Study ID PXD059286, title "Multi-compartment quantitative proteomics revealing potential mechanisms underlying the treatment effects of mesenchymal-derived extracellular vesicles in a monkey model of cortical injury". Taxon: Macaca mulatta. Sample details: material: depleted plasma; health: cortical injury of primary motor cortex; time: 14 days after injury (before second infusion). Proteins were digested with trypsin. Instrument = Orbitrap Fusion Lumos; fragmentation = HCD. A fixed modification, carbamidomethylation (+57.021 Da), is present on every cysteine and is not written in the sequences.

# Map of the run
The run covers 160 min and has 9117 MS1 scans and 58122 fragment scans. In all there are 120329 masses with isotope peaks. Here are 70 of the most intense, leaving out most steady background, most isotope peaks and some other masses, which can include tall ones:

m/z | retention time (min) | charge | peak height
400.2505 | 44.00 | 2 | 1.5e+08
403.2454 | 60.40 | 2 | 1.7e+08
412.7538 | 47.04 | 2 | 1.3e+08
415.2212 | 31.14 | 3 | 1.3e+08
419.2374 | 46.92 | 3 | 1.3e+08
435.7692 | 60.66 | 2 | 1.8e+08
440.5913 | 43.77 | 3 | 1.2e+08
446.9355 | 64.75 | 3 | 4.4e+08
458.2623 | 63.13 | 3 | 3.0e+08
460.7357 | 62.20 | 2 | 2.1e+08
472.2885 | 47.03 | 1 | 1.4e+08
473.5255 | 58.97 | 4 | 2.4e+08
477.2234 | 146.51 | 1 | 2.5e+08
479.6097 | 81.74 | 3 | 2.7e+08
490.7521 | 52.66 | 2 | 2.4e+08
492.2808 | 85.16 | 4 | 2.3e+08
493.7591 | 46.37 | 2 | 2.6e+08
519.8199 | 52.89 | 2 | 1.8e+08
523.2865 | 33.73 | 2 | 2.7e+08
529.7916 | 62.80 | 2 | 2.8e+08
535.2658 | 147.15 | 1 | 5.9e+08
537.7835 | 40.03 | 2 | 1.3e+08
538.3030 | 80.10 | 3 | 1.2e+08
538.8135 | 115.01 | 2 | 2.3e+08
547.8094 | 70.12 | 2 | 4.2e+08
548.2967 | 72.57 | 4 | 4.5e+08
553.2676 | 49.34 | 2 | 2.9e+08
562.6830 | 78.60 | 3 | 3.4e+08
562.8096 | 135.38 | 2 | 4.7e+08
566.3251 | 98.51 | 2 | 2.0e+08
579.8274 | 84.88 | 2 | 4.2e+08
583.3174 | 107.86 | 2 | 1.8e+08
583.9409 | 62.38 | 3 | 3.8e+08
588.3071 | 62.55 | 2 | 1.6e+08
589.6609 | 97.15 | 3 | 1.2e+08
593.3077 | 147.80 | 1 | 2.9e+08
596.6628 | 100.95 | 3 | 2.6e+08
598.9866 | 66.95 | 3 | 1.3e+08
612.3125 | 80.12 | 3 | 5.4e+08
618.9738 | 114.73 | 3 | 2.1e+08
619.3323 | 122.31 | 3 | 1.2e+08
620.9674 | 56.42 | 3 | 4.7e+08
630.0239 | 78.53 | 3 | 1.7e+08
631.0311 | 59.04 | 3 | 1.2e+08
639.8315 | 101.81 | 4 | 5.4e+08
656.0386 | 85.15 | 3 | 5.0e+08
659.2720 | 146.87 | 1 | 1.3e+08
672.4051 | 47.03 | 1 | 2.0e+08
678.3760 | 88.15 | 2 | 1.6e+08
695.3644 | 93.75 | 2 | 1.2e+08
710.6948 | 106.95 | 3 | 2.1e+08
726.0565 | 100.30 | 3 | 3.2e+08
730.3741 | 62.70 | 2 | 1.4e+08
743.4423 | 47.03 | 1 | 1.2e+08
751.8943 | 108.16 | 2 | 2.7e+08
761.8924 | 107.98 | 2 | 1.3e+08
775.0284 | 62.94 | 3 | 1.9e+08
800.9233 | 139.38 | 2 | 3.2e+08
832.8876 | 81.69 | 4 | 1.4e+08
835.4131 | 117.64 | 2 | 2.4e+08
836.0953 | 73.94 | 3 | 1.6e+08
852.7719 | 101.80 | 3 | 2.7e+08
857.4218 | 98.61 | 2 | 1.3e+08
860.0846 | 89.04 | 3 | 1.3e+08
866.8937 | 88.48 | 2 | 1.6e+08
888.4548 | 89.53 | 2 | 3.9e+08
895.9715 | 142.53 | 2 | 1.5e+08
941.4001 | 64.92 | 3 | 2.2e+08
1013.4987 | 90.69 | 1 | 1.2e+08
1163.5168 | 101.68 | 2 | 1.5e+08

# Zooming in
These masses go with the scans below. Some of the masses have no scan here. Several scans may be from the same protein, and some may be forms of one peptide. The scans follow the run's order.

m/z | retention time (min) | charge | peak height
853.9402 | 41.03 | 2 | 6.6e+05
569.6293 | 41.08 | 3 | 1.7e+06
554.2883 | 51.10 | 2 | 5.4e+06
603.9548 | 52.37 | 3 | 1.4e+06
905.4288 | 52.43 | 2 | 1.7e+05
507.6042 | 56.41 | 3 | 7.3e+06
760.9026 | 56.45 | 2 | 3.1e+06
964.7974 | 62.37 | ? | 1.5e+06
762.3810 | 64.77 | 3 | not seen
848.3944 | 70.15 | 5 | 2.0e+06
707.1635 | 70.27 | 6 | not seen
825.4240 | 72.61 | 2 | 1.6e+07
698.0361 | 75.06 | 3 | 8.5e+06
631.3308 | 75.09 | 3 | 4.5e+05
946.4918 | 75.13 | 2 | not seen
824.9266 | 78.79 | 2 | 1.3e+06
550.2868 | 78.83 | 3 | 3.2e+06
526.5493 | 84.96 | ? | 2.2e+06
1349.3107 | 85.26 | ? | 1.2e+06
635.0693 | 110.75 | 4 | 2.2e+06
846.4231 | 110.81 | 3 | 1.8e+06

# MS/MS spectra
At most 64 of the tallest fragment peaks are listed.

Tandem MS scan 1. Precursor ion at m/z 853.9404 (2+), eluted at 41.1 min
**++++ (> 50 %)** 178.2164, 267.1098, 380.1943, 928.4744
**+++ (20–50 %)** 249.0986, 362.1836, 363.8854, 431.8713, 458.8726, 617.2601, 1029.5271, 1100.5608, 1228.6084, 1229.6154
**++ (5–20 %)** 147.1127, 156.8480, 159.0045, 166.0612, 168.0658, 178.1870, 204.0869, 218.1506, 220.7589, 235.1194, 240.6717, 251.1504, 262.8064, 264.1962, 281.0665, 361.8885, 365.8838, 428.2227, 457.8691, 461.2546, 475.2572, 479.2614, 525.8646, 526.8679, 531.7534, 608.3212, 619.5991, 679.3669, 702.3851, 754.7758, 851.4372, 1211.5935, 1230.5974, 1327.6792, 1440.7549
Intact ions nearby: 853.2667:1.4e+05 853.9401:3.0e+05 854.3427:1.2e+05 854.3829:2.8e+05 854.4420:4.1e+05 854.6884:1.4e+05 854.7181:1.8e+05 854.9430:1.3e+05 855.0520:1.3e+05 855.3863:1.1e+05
Rank 1: EHLVQATPENLQEAK, confident
Source protein: Inter-alpha-trypsin inhibitor heavy chain H3 (ITIH3, F7GAT4)
Ion assignments: 147.1127 y1 | 218.1506 y2 | 249.0986 b2-H2O | 251.1504 int HL | 267.1098 b2 | 362.1836 b3-H2O | 380.1943 b3 | 461.2546 b4-H2O | 475.2572 y4 | 479.2614 b4 | 702.3851 y6 | 928.4744 y8 | 1029.5271 y9 | 1100.5608 y10 | 1211.5935 y11-NH3 | 1228.6084 y11 | 1229.6154 y11 13C | 1327.6792 y12 | 1440.7549 y13

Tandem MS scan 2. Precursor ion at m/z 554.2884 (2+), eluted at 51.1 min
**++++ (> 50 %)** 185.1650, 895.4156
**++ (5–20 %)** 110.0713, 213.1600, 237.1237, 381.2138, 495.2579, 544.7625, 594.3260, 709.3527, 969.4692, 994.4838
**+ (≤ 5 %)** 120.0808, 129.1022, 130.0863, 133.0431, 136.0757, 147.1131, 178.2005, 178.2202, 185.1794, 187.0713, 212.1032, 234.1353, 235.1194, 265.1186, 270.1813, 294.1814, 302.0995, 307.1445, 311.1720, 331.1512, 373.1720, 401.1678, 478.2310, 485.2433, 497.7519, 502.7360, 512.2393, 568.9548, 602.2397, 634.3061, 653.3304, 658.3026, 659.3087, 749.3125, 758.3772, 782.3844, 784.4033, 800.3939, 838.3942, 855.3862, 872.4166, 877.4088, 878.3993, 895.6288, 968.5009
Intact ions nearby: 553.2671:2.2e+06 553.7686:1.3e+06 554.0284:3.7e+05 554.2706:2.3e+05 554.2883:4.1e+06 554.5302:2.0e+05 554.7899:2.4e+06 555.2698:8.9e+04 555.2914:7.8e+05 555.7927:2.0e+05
Rank 1: LVGEDVNSFK, confident
Source protein: Inter-alpha-trypsin inhibitor heavy chain H3 (ITIH3, F7GAT4)
Ion assignments: 120.0808 Imm-F | 129.1022 y1-H2O | 130.0863 y1-NH3 | 147.1131 y1 | 185.1650 a2 | 187.0713 int GE | 213.1600 b2 | 270.1813 b3 | 294.1814 y2 | 302.0995 int GED | 381.2138 y3 | 401.1678 int VGED | 478.2310 y4-NH3 | 495.2579 y4 | 594.3260 y5 | 709.3527 y6 | 838.3942 y7 | 877.4088 y8-H2O | 895.4156 y8 | 994.4838 y9

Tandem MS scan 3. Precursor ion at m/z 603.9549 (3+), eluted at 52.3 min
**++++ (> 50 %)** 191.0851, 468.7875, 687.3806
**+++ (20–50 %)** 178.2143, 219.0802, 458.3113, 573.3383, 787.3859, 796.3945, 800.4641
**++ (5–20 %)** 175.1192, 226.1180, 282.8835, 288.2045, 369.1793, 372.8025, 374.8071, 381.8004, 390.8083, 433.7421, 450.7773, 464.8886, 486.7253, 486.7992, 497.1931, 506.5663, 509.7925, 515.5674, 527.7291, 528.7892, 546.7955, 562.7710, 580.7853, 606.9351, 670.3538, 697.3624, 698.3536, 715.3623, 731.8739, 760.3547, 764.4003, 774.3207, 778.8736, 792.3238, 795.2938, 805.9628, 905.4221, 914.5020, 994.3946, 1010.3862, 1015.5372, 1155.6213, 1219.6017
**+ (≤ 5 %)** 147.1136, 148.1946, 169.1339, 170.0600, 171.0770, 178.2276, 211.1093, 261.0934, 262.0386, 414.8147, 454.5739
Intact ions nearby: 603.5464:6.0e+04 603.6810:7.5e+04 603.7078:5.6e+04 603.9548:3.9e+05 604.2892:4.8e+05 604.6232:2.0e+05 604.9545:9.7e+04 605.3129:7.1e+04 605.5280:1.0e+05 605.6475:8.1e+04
Rank 1: SMEDKGM(+15.99)TNINDGLLR, confident
Source protein: Inter-alpha-trypsin inhibitor heavy chain H3 (ITIH3, F7GAT4)
Ion assignments: 175.1192 y1 | 191.0851 a2 | 219.0802 b2 | 261.0934 int ME | 288.2045 y2 | 458.3113 y4 | 497.1931 b9-NH3²⁺ | 573.3383 y5 | 670.3538 y6-NH3 | 687.3806 y6 | 731.8739 y13²⁺ | 787.3859 y14-H2O²⁺ | 795.2938 b7 | 796.3945 y14²⁺ | 800.4641 y7 | 914.5020 y8 | 1010.3862 b9 | 1015.5372 y9 | 1155.6213 y11-CH4SO | 1219.6017 y11

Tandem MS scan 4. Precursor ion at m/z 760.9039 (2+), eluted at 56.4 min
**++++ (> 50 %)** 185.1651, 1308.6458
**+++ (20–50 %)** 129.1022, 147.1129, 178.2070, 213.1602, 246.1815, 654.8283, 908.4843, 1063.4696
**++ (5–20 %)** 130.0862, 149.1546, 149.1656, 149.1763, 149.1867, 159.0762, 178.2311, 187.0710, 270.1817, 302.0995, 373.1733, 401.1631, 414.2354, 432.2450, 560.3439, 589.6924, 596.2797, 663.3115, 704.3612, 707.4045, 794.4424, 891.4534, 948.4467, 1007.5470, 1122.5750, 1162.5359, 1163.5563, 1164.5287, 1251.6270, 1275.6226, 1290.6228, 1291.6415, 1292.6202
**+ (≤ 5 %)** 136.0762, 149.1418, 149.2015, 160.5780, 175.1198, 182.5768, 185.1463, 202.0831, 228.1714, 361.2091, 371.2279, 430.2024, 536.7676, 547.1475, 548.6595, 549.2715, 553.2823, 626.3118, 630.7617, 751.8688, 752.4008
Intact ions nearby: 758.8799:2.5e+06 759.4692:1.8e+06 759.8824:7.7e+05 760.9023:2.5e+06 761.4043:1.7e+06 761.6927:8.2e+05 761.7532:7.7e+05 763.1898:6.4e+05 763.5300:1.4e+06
Relative to scan 2, the neutral mass is about 413.23 Da heavier. The peaks in common include scan 2's b2, b3 and y1. Moved by the same mass: that scan's y2 to 707.4045 (y6 here), y3 to 794.4424 (y7 here), y4 to 908.4843 (y8 here), y5 to 1007.5470 (y9 here), y6 to 1122.5750 (y10 here).
Rank 1: LVGEDVNSFKADVK, confident
Source protein: Inter-alpha-trypsin inhibitor heavy chain H3 (ITIH3, F7GAT4)
Ion assignments: 129.1022 y1-H2O | 130.0862 y1-NH3 | 147.1129 y1 | 159.0762 int GE-CO | 185.1651 a2 | 187.0710 int GE | 202.0831 int NS | 213.1602 b2 | 228.1714 y2-H2O | 246.1815 y2 | 270.1817 b3 | 302.0995 int GED | 361.2091 y3 | 414.2354 y4-H2O | 432.2450 y4 | 536.7676 b10-NH3²⁺ | 553.2823 y10-NH3²⁺ | 560.3439 y5 | 626.3118 y11²⁺ | 654.8283 y12²⁺ | 704.3612 y13²⁺ | 707.4045 y6 | 794.4424 y7 | 891.4534 y8-NH3 | 908.4843 y8 | 1007.5470 y9 | 1122.5750 y10 | 1251.6270 y11 | 1275.6226 b12 | 1290.6228 y12-H2O | 1308.6458 y12

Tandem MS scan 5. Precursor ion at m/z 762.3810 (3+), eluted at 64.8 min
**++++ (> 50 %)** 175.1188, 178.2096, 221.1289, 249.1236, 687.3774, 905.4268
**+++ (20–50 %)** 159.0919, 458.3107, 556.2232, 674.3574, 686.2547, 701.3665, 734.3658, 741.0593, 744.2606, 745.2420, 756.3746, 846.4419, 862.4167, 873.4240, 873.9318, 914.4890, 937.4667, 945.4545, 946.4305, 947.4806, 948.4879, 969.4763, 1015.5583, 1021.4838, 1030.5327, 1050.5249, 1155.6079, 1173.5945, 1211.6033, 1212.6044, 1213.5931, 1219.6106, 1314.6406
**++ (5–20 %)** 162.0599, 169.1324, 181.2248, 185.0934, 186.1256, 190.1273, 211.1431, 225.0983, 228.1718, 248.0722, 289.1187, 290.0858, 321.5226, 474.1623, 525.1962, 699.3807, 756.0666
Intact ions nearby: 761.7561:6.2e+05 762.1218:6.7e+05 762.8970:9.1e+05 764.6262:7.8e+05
Against scan 3, this peptide measures about 475.28 Da heavier. Recurring here: that scan's y1, y4, y6, y9 and y11.
Rank 1: TFVKSMEDKGM(+15.99)TNINDGLLR, confident
Source protein: Inter-alpha-trypsin inhibitor heavy chain H3 (ITIH3, F7GAT4)
Ion assignments: 175.1188 y1 | 221.1289 a2 | 249.1236 b2 | 458.3107 y4 | 674.3574 y12²⁺ | 687.3774 y6 | 756.3746 prec-H2O³⁺ | 873.4240 y16-CH4SO²⁺ | 873.9318 y16-CH4SO²⁺ 13C | 905.4268 y16²⁺ | 969.4763 y17²⁺ | 1015.5583 y9 | 1155.6079 y11-CH4SO | 1219.6106 y11

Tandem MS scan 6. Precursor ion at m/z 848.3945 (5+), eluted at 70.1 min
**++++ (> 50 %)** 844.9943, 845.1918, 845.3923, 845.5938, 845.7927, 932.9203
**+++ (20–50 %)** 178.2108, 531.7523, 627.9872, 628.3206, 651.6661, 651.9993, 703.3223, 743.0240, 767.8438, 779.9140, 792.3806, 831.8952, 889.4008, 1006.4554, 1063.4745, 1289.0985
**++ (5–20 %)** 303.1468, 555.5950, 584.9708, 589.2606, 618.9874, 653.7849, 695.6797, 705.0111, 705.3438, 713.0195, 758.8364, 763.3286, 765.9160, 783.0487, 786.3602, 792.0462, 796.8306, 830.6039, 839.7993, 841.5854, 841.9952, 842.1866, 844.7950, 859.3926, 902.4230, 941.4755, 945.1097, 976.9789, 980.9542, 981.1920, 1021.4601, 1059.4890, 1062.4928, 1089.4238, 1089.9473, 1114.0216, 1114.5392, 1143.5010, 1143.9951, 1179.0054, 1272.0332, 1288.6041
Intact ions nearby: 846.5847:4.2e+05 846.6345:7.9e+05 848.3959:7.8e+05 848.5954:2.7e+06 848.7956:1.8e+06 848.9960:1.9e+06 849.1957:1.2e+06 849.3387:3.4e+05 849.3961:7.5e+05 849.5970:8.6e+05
Rank 1: YRYAYLLRPSQFHGEACNFSDKEVEDCVTNRPCR, tentative
Ion assignments: 303.1468 b2-NH3 | 531.7523 y8²⁺ | 584.9708 b14³⁺ | 589.2606 y9²⁺ | 627.9872 b15³⁺ | 628.3206 b15³⁺ 13C | 651.6661 b16³⁺ | 651.9993 b16³⁺ 13C | 653.7849 y10²⁺ | 703.3223 y11²⁺ | 705.0111 b17³⁺ | 705.3438 b17³⁺ 13C | 743.0240 b18³⁺ | 758.8364 y12-H2O²⁺ | 767.8438 y12²⁺ | 779.9140 b12²⁺ | 786.3602 y6-NH3 | 792.0462 b19³⁺ | 792.3806 b19³⁺ 13C | 831.8952 y13²⁺ | 844.7950 prec-H2O⁵⁺ | 844.9943 prec-NH3⁵⁺ | 845.1918 prec-NH3⁵⁺ 13C | 845.3923 prec-NH3⁵⁺ 13C2 | 845.5938 prec-NH3⁵⁺ 13C3 | 859.3926 b21³⁺ | 889.4008 y14²⁺ | 932.9203 y15²⁺ | 941.4755 b15²⁺ | 945.1097 b23³⁺ | 976.9789 b16²⁺ | 1006.4554 y16²⁺ | 1059.4890 b26³⁺ | 1062.4928 y8 | 1063.4745 y17²⁺ | 1114.0216 b18²⁺ | 1143.5010 y18²⁺ | 1143.9951 y18²⁺ 13C | 1179.0054 y19²⁺ | 1272.0332 y21²⁺ | 1288.6041 b21²⁺ | 1289.0985 b21²⁺ 13C

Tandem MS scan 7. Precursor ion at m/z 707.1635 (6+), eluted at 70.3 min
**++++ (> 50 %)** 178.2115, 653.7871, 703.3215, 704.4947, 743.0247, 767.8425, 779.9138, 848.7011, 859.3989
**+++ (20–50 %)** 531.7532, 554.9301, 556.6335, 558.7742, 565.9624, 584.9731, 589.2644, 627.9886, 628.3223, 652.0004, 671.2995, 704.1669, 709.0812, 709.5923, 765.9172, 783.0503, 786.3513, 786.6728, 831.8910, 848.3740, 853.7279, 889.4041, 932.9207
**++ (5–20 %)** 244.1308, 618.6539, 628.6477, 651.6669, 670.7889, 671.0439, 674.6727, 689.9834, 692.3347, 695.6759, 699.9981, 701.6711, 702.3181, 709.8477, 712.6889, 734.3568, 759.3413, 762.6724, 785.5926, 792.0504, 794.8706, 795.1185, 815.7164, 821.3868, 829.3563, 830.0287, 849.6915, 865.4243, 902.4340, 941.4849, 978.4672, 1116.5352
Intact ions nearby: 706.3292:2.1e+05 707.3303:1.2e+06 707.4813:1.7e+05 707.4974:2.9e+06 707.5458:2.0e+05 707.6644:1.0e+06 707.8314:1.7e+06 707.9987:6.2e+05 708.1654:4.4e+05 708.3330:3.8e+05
Rank 1: YRYAYLLRPSQFHGEACNFSDKEVEDCVTNRPCR, tentative
Ion assignments: 244.1308 int DK | 531.7532 y8²⁺ | 554.9301 y13³⁺ | 565.9624 b13³⁺ | 584.9731 b14³⁺ | 589.2644 y9²⁺ | 627.9886 b15³⁺ | 628.3223 b15³⁺ 13C | 651.6669 b16³⁺ | 652.0004 b16³⁺ 13C | 653.7871 y10²⁺ | 671.2995 y16³⁺ | 703.3215 y11²⁺ | 704.1669 prec-H2O⁶⁺ | 743.0247 b18³⁺ | 762.6724 y18³⁺ | 767.8425 y12²⁺ | 779.9138 b12²⁺ | 786.3513 y19³⁺ | 792.0504 b19³⁺ | 829.3563 y20³⁺ | 831.8910 y13²⁺ | 848.3740 y21³⁺ | 848.7011 y21³⁺ 13C | 859.3989 b21³⁺ | 889.4041 y14²⁺ | 932.9207 y15²⁺ | 941.4849 b15²⁺

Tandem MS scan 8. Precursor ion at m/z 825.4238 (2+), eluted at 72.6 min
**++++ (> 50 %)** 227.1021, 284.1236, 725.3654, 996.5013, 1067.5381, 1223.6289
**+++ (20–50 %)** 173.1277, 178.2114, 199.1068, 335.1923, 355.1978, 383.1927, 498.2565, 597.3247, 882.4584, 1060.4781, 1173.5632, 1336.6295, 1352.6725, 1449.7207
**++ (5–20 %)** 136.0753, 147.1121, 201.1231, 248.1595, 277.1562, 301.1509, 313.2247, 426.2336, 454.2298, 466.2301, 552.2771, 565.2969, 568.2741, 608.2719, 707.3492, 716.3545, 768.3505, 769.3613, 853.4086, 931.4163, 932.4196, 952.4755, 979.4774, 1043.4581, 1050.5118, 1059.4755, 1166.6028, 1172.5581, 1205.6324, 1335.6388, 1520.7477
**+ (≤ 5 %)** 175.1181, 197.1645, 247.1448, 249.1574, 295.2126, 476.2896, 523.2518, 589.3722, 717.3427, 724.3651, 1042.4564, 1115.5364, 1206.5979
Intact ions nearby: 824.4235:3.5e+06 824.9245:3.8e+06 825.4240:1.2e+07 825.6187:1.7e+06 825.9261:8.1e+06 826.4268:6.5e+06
Rank 1: SLPEGVANGVEVYSTK, confident
Source protein: Inter-alpha-trypsin inhibitor heavy chain H3 (ITIH3, F7GAT4)
Ion assignments: 136.0753 Imm-Y | 147.1121 y1 | 173.1277 a2 | 199.1068 int PE-CO | 201.1231 b2 | 227.1021 int PE | 248.1595 y2 | 284.1236 int PEG | 335.1923 y3 | 383.1927 int PEGV | 454.2298 int PEGVA | 466.2301 b5-H2O | 498.2565 y4 | 565.2969 b6-H2O | 568.2741 int PEGVAN | 597.3247 y5 | 716.3545 y14-H2O²⁺ | 725.3654 y14²⁺ | 882.4584 y8 | 979.4774 y9-NH3 | 996.5013 y9 | 1050.5118 y10-NH3 | 1067.5381 y10 | 1166.6028 y11 | 1206.5979 y12-NH3 | 1223.6289 y12 | 1335.6388 y13-NH3 | 1352.6725 y13 | 1449.7207 y14
Another precursor seems to contribute: KALYLQYTDETFR, 2+, precursor 824.42. Ions: 175.1181 y1 | 313.2247 b3 | 476.2896 b4 | 552.2771 y4 | 589.3722 b5 | 768.3505 y6 | 931.4163 y7 | 1059.4755 y8 | 1172.5581 y9

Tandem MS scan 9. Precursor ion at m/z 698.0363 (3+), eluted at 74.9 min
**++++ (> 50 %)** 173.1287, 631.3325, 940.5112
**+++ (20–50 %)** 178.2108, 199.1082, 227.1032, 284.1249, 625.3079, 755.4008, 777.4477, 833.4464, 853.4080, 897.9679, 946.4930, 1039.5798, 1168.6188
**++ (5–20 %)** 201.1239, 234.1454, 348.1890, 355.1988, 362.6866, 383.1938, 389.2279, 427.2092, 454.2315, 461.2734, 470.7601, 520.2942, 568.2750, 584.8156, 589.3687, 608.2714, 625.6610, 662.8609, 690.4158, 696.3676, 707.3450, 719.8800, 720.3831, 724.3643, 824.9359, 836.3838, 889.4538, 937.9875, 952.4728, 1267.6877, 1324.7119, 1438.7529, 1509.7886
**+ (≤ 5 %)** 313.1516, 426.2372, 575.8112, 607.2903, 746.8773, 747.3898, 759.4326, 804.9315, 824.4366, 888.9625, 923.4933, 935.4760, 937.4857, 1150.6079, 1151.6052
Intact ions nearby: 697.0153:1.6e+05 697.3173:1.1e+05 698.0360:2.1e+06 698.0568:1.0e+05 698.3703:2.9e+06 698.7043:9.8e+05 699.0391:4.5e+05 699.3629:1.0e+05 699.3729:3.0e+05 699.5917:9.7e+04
Compared with scan 8, the neutral mass is about 442.25 Da heavier. Shared peaks include that scan's b2. Moved by the same mass: scan 8's y1 to 589.3687 (y5 here), y2 to 690.4158 (y6 here), y3 to 777.4477 (y7 here), y4 to 940.5112 (y8 here), y5 to 1039.5798 (y9 here).
Rank 1: SLPEGVANGVEVYSTKINSK, confident
Source protein: Inter-alpha-trypsin inhibitor heavy chain H3 (ITIH3, F7GAT4)
Ion assignments: 173.1287 a2 | 199.1082 int PE-CO | 201.1239 b2 | 227.1032 int PE | 234.1454 y2 | 284.1249 int PEG | 348.1890 y3 | 383.1938 int PEGV | 389.2279 y7²⁺ | 454.2315 int PEGVA | 461.2734 y4 | 470.7601 y8²⁺ | 520.2942 y9²⁺ | 568.2750 int PEGVAN | 575.8112 y10-H2O²⁺ | 584.8156 y10²⁺ | 589.3687 y5 | 631.3325 y18³⁺ | 662.8609 y12²⁺ | 690.4158 y6 | 719.8800 y13²⁺ | 720.3831 y13²⁺ 13C | 755.4008 y14²⁺ | 759.4326 y7-H2O | 777.4477 y7 | 804.9315 y15²⁺ | 824.4366 y16-H2O²⁺ | 824.9359 y16-NH3²⁺ | 833.4464 y16²⁺ | 888.9625 y17-H2O²⁺ | 889.4538 y17-NH3²⁺ | 897.9679 y17²⁺ | 923.4933 y8-NH3 | 937.4857 y18-H2O²⁺ | 937.9875 y18-NH3²⁺ | 940.5112 y8 | 946.4930 y18²⁺ | 1039.5798 y9 | 1150.6079 y10-H2O | 1151.6052 y10-NH3 | 1168.6188 y10 | 1267.6877 y11 | 1324.7119 y12 | 1438.7529 y13 | 1509.7886 y14

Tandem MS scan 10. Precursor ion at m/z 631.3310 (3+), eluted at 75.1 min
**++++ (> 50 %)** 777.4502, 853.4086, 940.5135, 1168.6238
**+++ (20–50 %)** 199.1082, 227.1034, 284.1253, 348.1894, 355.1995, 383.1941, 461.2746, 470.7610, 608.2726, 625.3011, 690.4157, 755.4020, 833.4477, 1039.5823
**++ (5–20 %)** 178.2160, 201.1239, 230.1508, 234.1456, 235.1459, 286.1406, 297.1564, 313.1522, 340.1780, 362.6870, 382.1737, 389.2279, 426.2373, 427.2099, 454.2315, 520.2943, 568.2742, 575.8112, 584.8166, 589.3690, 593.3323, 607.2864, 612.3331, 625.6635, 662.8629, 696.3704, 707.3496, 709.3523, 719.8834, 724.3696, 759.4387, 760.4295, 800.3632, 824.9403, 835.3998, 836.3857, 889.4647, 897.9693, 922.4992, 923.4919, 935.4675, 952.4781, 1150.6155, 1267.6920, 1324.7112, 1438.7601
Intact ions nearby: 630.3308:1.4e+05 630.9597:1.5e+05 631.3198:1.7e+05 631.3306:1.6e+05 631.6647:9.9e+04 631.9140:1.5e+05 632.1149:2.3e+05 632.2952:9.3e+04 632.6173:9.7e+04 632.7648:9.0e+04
Relative to scan 9, this peptide measures about 200.12 Da lighter. The two peak together, so the shorter may have broken off the longer in the ion source. The peaks in common include scan 9's y11, y12, y12²⁺, y13, y13²⁺, y14²⁺, y16²⁺ and y17²⁺.
Rank 1: PEGVANGVEVYSTKINSK, confident
Source protein: Inter-alpha-trypsin inhibitor heavy chain H3 (ITIH3, F7GAT4)
Ion assignments: 199.1082 a2 | 227.1034 b2 | 230.1508 int TK | 234.1456 y2 | 284.1253 b3 | 286.1406 int EGV | 348.1894 y3 | 355.1995 a4 | 383.1941 b4 | 389.2279 y7²⁺ | 426.2373 a5 | 454.2315 b5 | 461.2746 y4 | 470.7610 y8²⁺ | 520.2943 y9²⁺ | 568.2742 b6 | 575.8112 y10-H2O²⁺ | 584.8166 y10²⁺ | 589.3690 y5 | 607.2864 b7-H2O | 608.2726 b7-NH3 | 625.3011 b7 | 625.6635 prec-NH3³⁺ | 662.8629 y12²⁺ | 690.4157 y6 | 696.3704 a8 | 719.8834 y13²⁺ | 724.3696 b8 | 755.4020 y14²⁺ | 759.4387 y7-H2O | 760.4295 y7-NH3 | 777.4502 y7 | 824.9403 y16-NH3²⁺ | 833.4477 y16²⁺ | 835.3998 b9-H2O | 836.3857 b9-NH3 | 853.4086 b9 | 897.9693 y17²⁺ | 922.4992 y8-H2O | 923.4919 y8-NH3 | 940.5135 y8 | 952.4781 b10 | 1039.5823 y9 | 1150.6155 y10-H2O | 1168.6238 y10 | 1267.6920 y11 | 1324.7112 y12 | 1438.7601 y13

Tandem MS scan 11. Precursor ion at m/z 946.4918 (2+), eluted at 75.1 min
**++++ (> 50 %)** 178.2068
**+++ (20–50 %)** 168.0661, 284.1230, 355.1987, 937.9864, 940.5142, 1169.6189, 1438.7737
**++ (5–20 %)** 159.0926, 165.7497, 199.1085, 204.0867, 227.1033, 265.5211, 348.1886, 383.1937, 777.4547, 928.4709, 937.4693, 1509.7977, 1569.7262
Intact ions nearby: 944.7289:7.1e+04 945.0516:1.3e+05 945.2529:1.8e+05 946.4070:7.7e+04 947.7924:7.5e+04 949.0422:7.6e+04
Same neutral mass as scan 10, in a different charge state and at about the same time. The peaks in common include scan 10's b2, b3, b4, y3, y7 and y8.
Rank 1: PEGVANGVEVYSTKINSK, fairly confident
Source protein: Inter-alpha-trypsin inhibitor heavy chain H3 (ITIH3, F7GAT4)
Ion assignments: 199.1085 a2 | 227.1033 b2 | 284.1230 b3 | 348.1886 y3 | 355.1987 a4 | 383.1937 b4 | 777.4547 y7 | 937.9864 prec-NH3²⁺ | 940.5142 y8 | 1509.7977 y14

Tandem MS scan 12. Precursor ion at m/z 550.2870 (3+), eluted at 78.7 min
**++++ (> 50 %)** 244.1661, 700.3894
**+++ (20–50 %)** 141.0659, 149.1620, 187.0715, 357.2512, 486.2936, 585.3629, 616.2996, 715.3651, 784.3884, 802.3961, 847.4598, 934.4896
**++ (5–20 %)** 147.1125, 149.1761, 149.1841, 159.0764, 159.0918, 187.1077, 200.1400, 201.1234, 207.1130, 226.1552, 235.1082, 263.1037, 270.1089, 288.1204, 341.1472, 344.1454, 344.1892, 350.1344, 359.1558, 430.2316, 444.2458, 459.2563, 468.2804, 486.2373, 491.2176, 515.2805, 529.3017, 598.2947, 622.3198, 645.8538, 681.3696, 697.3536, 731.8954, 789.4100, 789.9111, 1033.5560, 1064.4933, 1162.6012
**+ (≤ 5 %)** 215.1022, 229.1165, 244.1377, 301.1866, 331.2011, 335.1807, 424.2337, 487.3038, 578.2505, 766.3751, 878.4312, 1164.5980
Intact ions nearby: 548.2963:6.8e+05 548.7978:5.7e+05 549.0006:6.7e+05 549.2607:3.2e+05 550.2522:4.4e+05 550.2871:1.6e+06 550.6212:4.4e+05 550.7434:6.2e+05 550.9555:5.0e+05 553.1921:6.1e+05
Rank 1: ADTAKEVSFDVELPK, confident
Source protein: Inter-alpha-trypsin inhibitor heavy chain H3 (ITIH3, F7GAT4)
Ion assignments: 147.1125 y1 | 159.0764 a2 | 187.0715 b2 | 187.1077 int VS | 200.1400 int AK | 207.1130 int SF-CO | 215.1022 int DV | 226.1552 y2-H2O | 235.1082 int SF | 244.1661 y2 | 263.1037 int FD | 270.1089 b3-H2O | 288.1204 b3 | 301.1866 int TAK | 341.1472 b4-H2O | 344.1454 int DVE | 350.1344 int SFD | 357.2512 y3 | 359.1558 b4 | 424.2337 y7²⁺ | 430.2316 int TAKE | 444.2458 int KEVS | 468.2804 y4-H2O | 486.2936 y4 | 491.2176 int FDVE | 585.3629 y5 | 616.2996 b6 | 645.8538 y11²⁺ | 681.3696 y12²⁺ | 697.3536 b7-H2O | 700.3894 y6 | 715.3651 b7 | 731.8954 y13²⁺ | 784.3884 b8-H2O | 789.4100 y14²⁺ | 789.9111 y14²⁺ 13C | 802.3961 b8 | 847.4598 y7 | 934.4896 y8 | 1033.5560 y9 | 1064.4933 b10 | 1162.6012 y10

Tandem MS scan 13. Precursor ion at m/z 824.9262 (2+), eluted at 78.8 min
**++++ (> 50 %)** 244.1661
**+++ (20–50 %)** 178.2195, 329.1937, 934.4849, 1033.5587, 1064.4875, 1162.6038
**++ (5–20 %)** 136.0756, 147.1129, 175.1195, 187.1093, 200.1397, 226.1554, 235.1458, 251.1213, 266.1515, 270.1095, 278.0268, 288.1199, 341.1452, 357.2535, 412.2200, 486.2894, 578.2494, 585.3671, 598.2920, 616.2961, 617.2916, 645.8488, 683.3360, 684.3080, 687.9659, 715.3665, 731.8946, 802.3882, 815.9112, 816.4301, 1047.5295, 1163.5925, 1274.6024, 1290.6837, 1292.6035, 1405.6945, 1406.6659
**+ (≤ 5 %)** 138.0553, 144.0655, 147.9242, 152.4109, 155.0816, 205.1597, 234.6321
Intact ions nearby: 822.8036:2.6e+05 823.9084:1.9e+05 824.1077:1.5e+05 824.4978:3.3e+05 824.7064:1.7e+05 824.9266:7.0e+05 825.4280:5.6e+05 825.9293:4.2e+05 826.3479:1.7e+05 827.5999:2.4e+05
Same neutral mass as scan 12, in a different charge state and at about the same time. Recurring here: that scan's y3, y4, y5, y8, y9, y10, y11²⁺ and y13²⁺.
Rank 1: ADTAKEVSFDVELPK, confident
Source protein: Inter-alpha-trypsin inhibitor heavy chain H3 (ITIH3, F7GAT4)
Ion assignments: 147.1129 y1 | 187.1093 int VS | 200.1397 int AK | 226.1554 y2-H2O | 244.1661 y2 | 270.1095 b3-H2O | 288.1199 b3 | 341.1452 b4-H2O | 357.2535 y3 | 486.2894 y4 | 585.3671 y5 | 598.2920 b6-H2O | 616.2961 b6 | 645.8488 y11²⁺ | 715.3665 b7 | 731.8946 y13²⁺ | 802.3882 b8 | 815.9112 prec-H2O²⁺ | 934.4849 y8 | 1033.5587 y9 | 1064.4875 b10 | 1162.6038 y10 | 1274.6024 b12-H2O | 1290.6837 y11 | 1292.6035 b12 | 1405.6945 b13

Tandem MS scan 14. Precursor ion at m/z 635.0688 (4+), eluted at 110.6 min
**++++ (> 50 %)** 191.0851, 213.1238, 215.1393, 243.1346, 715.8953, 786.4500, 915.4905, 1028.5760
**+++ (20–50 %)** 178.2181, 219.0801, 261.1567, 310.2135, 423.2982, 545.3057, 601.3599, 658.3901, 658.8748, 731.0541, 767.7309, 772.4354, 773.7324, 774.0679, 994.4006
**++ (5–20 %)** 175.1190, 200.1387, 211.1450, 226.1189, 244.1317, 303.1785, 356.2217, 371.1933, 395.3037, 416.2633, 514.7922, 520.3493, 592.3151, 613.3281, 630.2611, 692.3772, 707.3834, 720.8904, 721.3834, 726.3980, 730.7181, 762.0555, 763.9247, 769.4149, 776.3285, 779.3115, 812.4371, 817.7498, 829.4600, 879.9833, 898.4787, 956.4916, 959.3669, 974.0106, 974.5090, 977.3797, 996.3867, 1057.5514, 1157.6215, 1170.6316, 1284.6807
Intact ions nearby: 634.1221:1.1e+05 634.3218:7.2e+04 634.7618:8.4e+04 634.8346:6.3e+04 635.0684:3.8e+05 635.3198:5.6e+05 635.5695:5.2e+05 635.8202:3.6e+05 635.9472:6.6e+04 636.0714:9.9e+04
Rank 1: SMEDKGMTNINDGLLRGISMLNK, confident
Source protein: Inter-alpha-trypsin inhibitor heavy chain H3 (ITIH3, F7GAT4)
Ion assignments: 191.0851 a2 | 219.0801 b2 | 244.1317 y2-NH3 | 261.1567 y2 | 592.3151 y5 | 601.3599 y11²⁺ | 630.2611 b6-H2O | 658.8748 y12²⁺ | 692.3772 y19³⁺ | 707.3834 y13-NH3²⁺ | 715.8953 y13²⁺ | 730.7181 y20³⁺ | 731.0541 y20³⁺ 13C | 763.9247 y14-NH3²⁺ | 772.4354 y14²⁺ | 773.7324 y21³⁺ | 774.0679 y21³⁺ 13C | 779.3115 b7 | 829.4600 y15²⁺ | 879.9833 y16²⁺ | 974.0106 y18²⁺ | 974.5090 y18²⁺ 13C | 977.3797 b9-NH3 | 994.4006 b9

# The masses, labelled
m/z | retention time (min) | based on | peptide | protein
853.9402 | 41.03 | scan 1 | EHLVQATPENLQEAK | ITIH3
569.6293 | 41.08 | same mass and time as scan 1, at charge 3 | EHLVQATPENLQEAK | ITIH3
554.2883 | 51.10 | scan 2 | LVGEDVNSFK | ITIH3
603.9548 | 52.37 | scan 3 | SMEDKGM(+15.99)TNINDGLLR | ITIH3
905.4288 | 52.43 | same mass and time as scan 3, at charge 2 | SMEDKGM(+15.99)TNINDGLLR | ITIH3
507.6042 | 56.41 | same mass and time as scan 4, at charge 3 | LVGEDVNSFKADVK | ITIH3
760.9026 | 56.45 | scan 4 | LVGEDVNSFKADVK | ITIH3
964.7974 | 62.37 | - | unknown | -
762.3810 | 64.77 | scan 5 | TFVKSMEDKGM(+15.99)TNINDGLLR | ITIH3
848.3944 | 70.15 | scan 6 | YRYAYLLRPSQFHGEACNFSDKEVEDCVTNRPCR (only a guess) | -
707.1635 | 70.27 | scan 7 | YRYAYLLRPSQFHGEACNFSDKEVEDCVTNRPCR (only a guess) | -
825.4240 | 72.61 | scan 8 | SLPEGVANGVEVYSTK | ITIH3
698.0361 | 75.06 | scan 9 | SLPEGVANGVEVYSTKINSK | ITIH3
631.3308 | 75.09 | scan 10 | PEGVANGVEVYSTKINSK | ITIH3
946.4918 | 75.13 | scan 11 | PEGVANGVEVYSTKINSK | ITIH3
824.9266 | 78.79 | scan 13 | ADTAKEVSFDVELPK | ITIH3
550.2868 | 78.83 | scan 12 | ADTAKEVSFDVELPK | ITIH3
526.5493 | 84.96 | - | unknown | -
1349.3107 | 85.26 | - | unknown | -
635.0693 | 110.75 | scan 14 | SMEDKGMTNINDGLLRGISMLNK | ITIH3
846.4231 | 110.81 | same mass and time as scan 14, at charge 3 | SMEDKGMTNINDGLLRGISMLNK | ITIH3

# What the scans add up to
- Scans 1, 2, 3, 4, 5, 8, 9, 10, 11, 12, 13 and 14: 10 peptides of Inter-alpha-trypsin inhibitor heavy chain H3 (ITIH3, F7GAT4). These scans cover residues 34-53, 71-85, 334-375 and 507-520 of its 891 residues.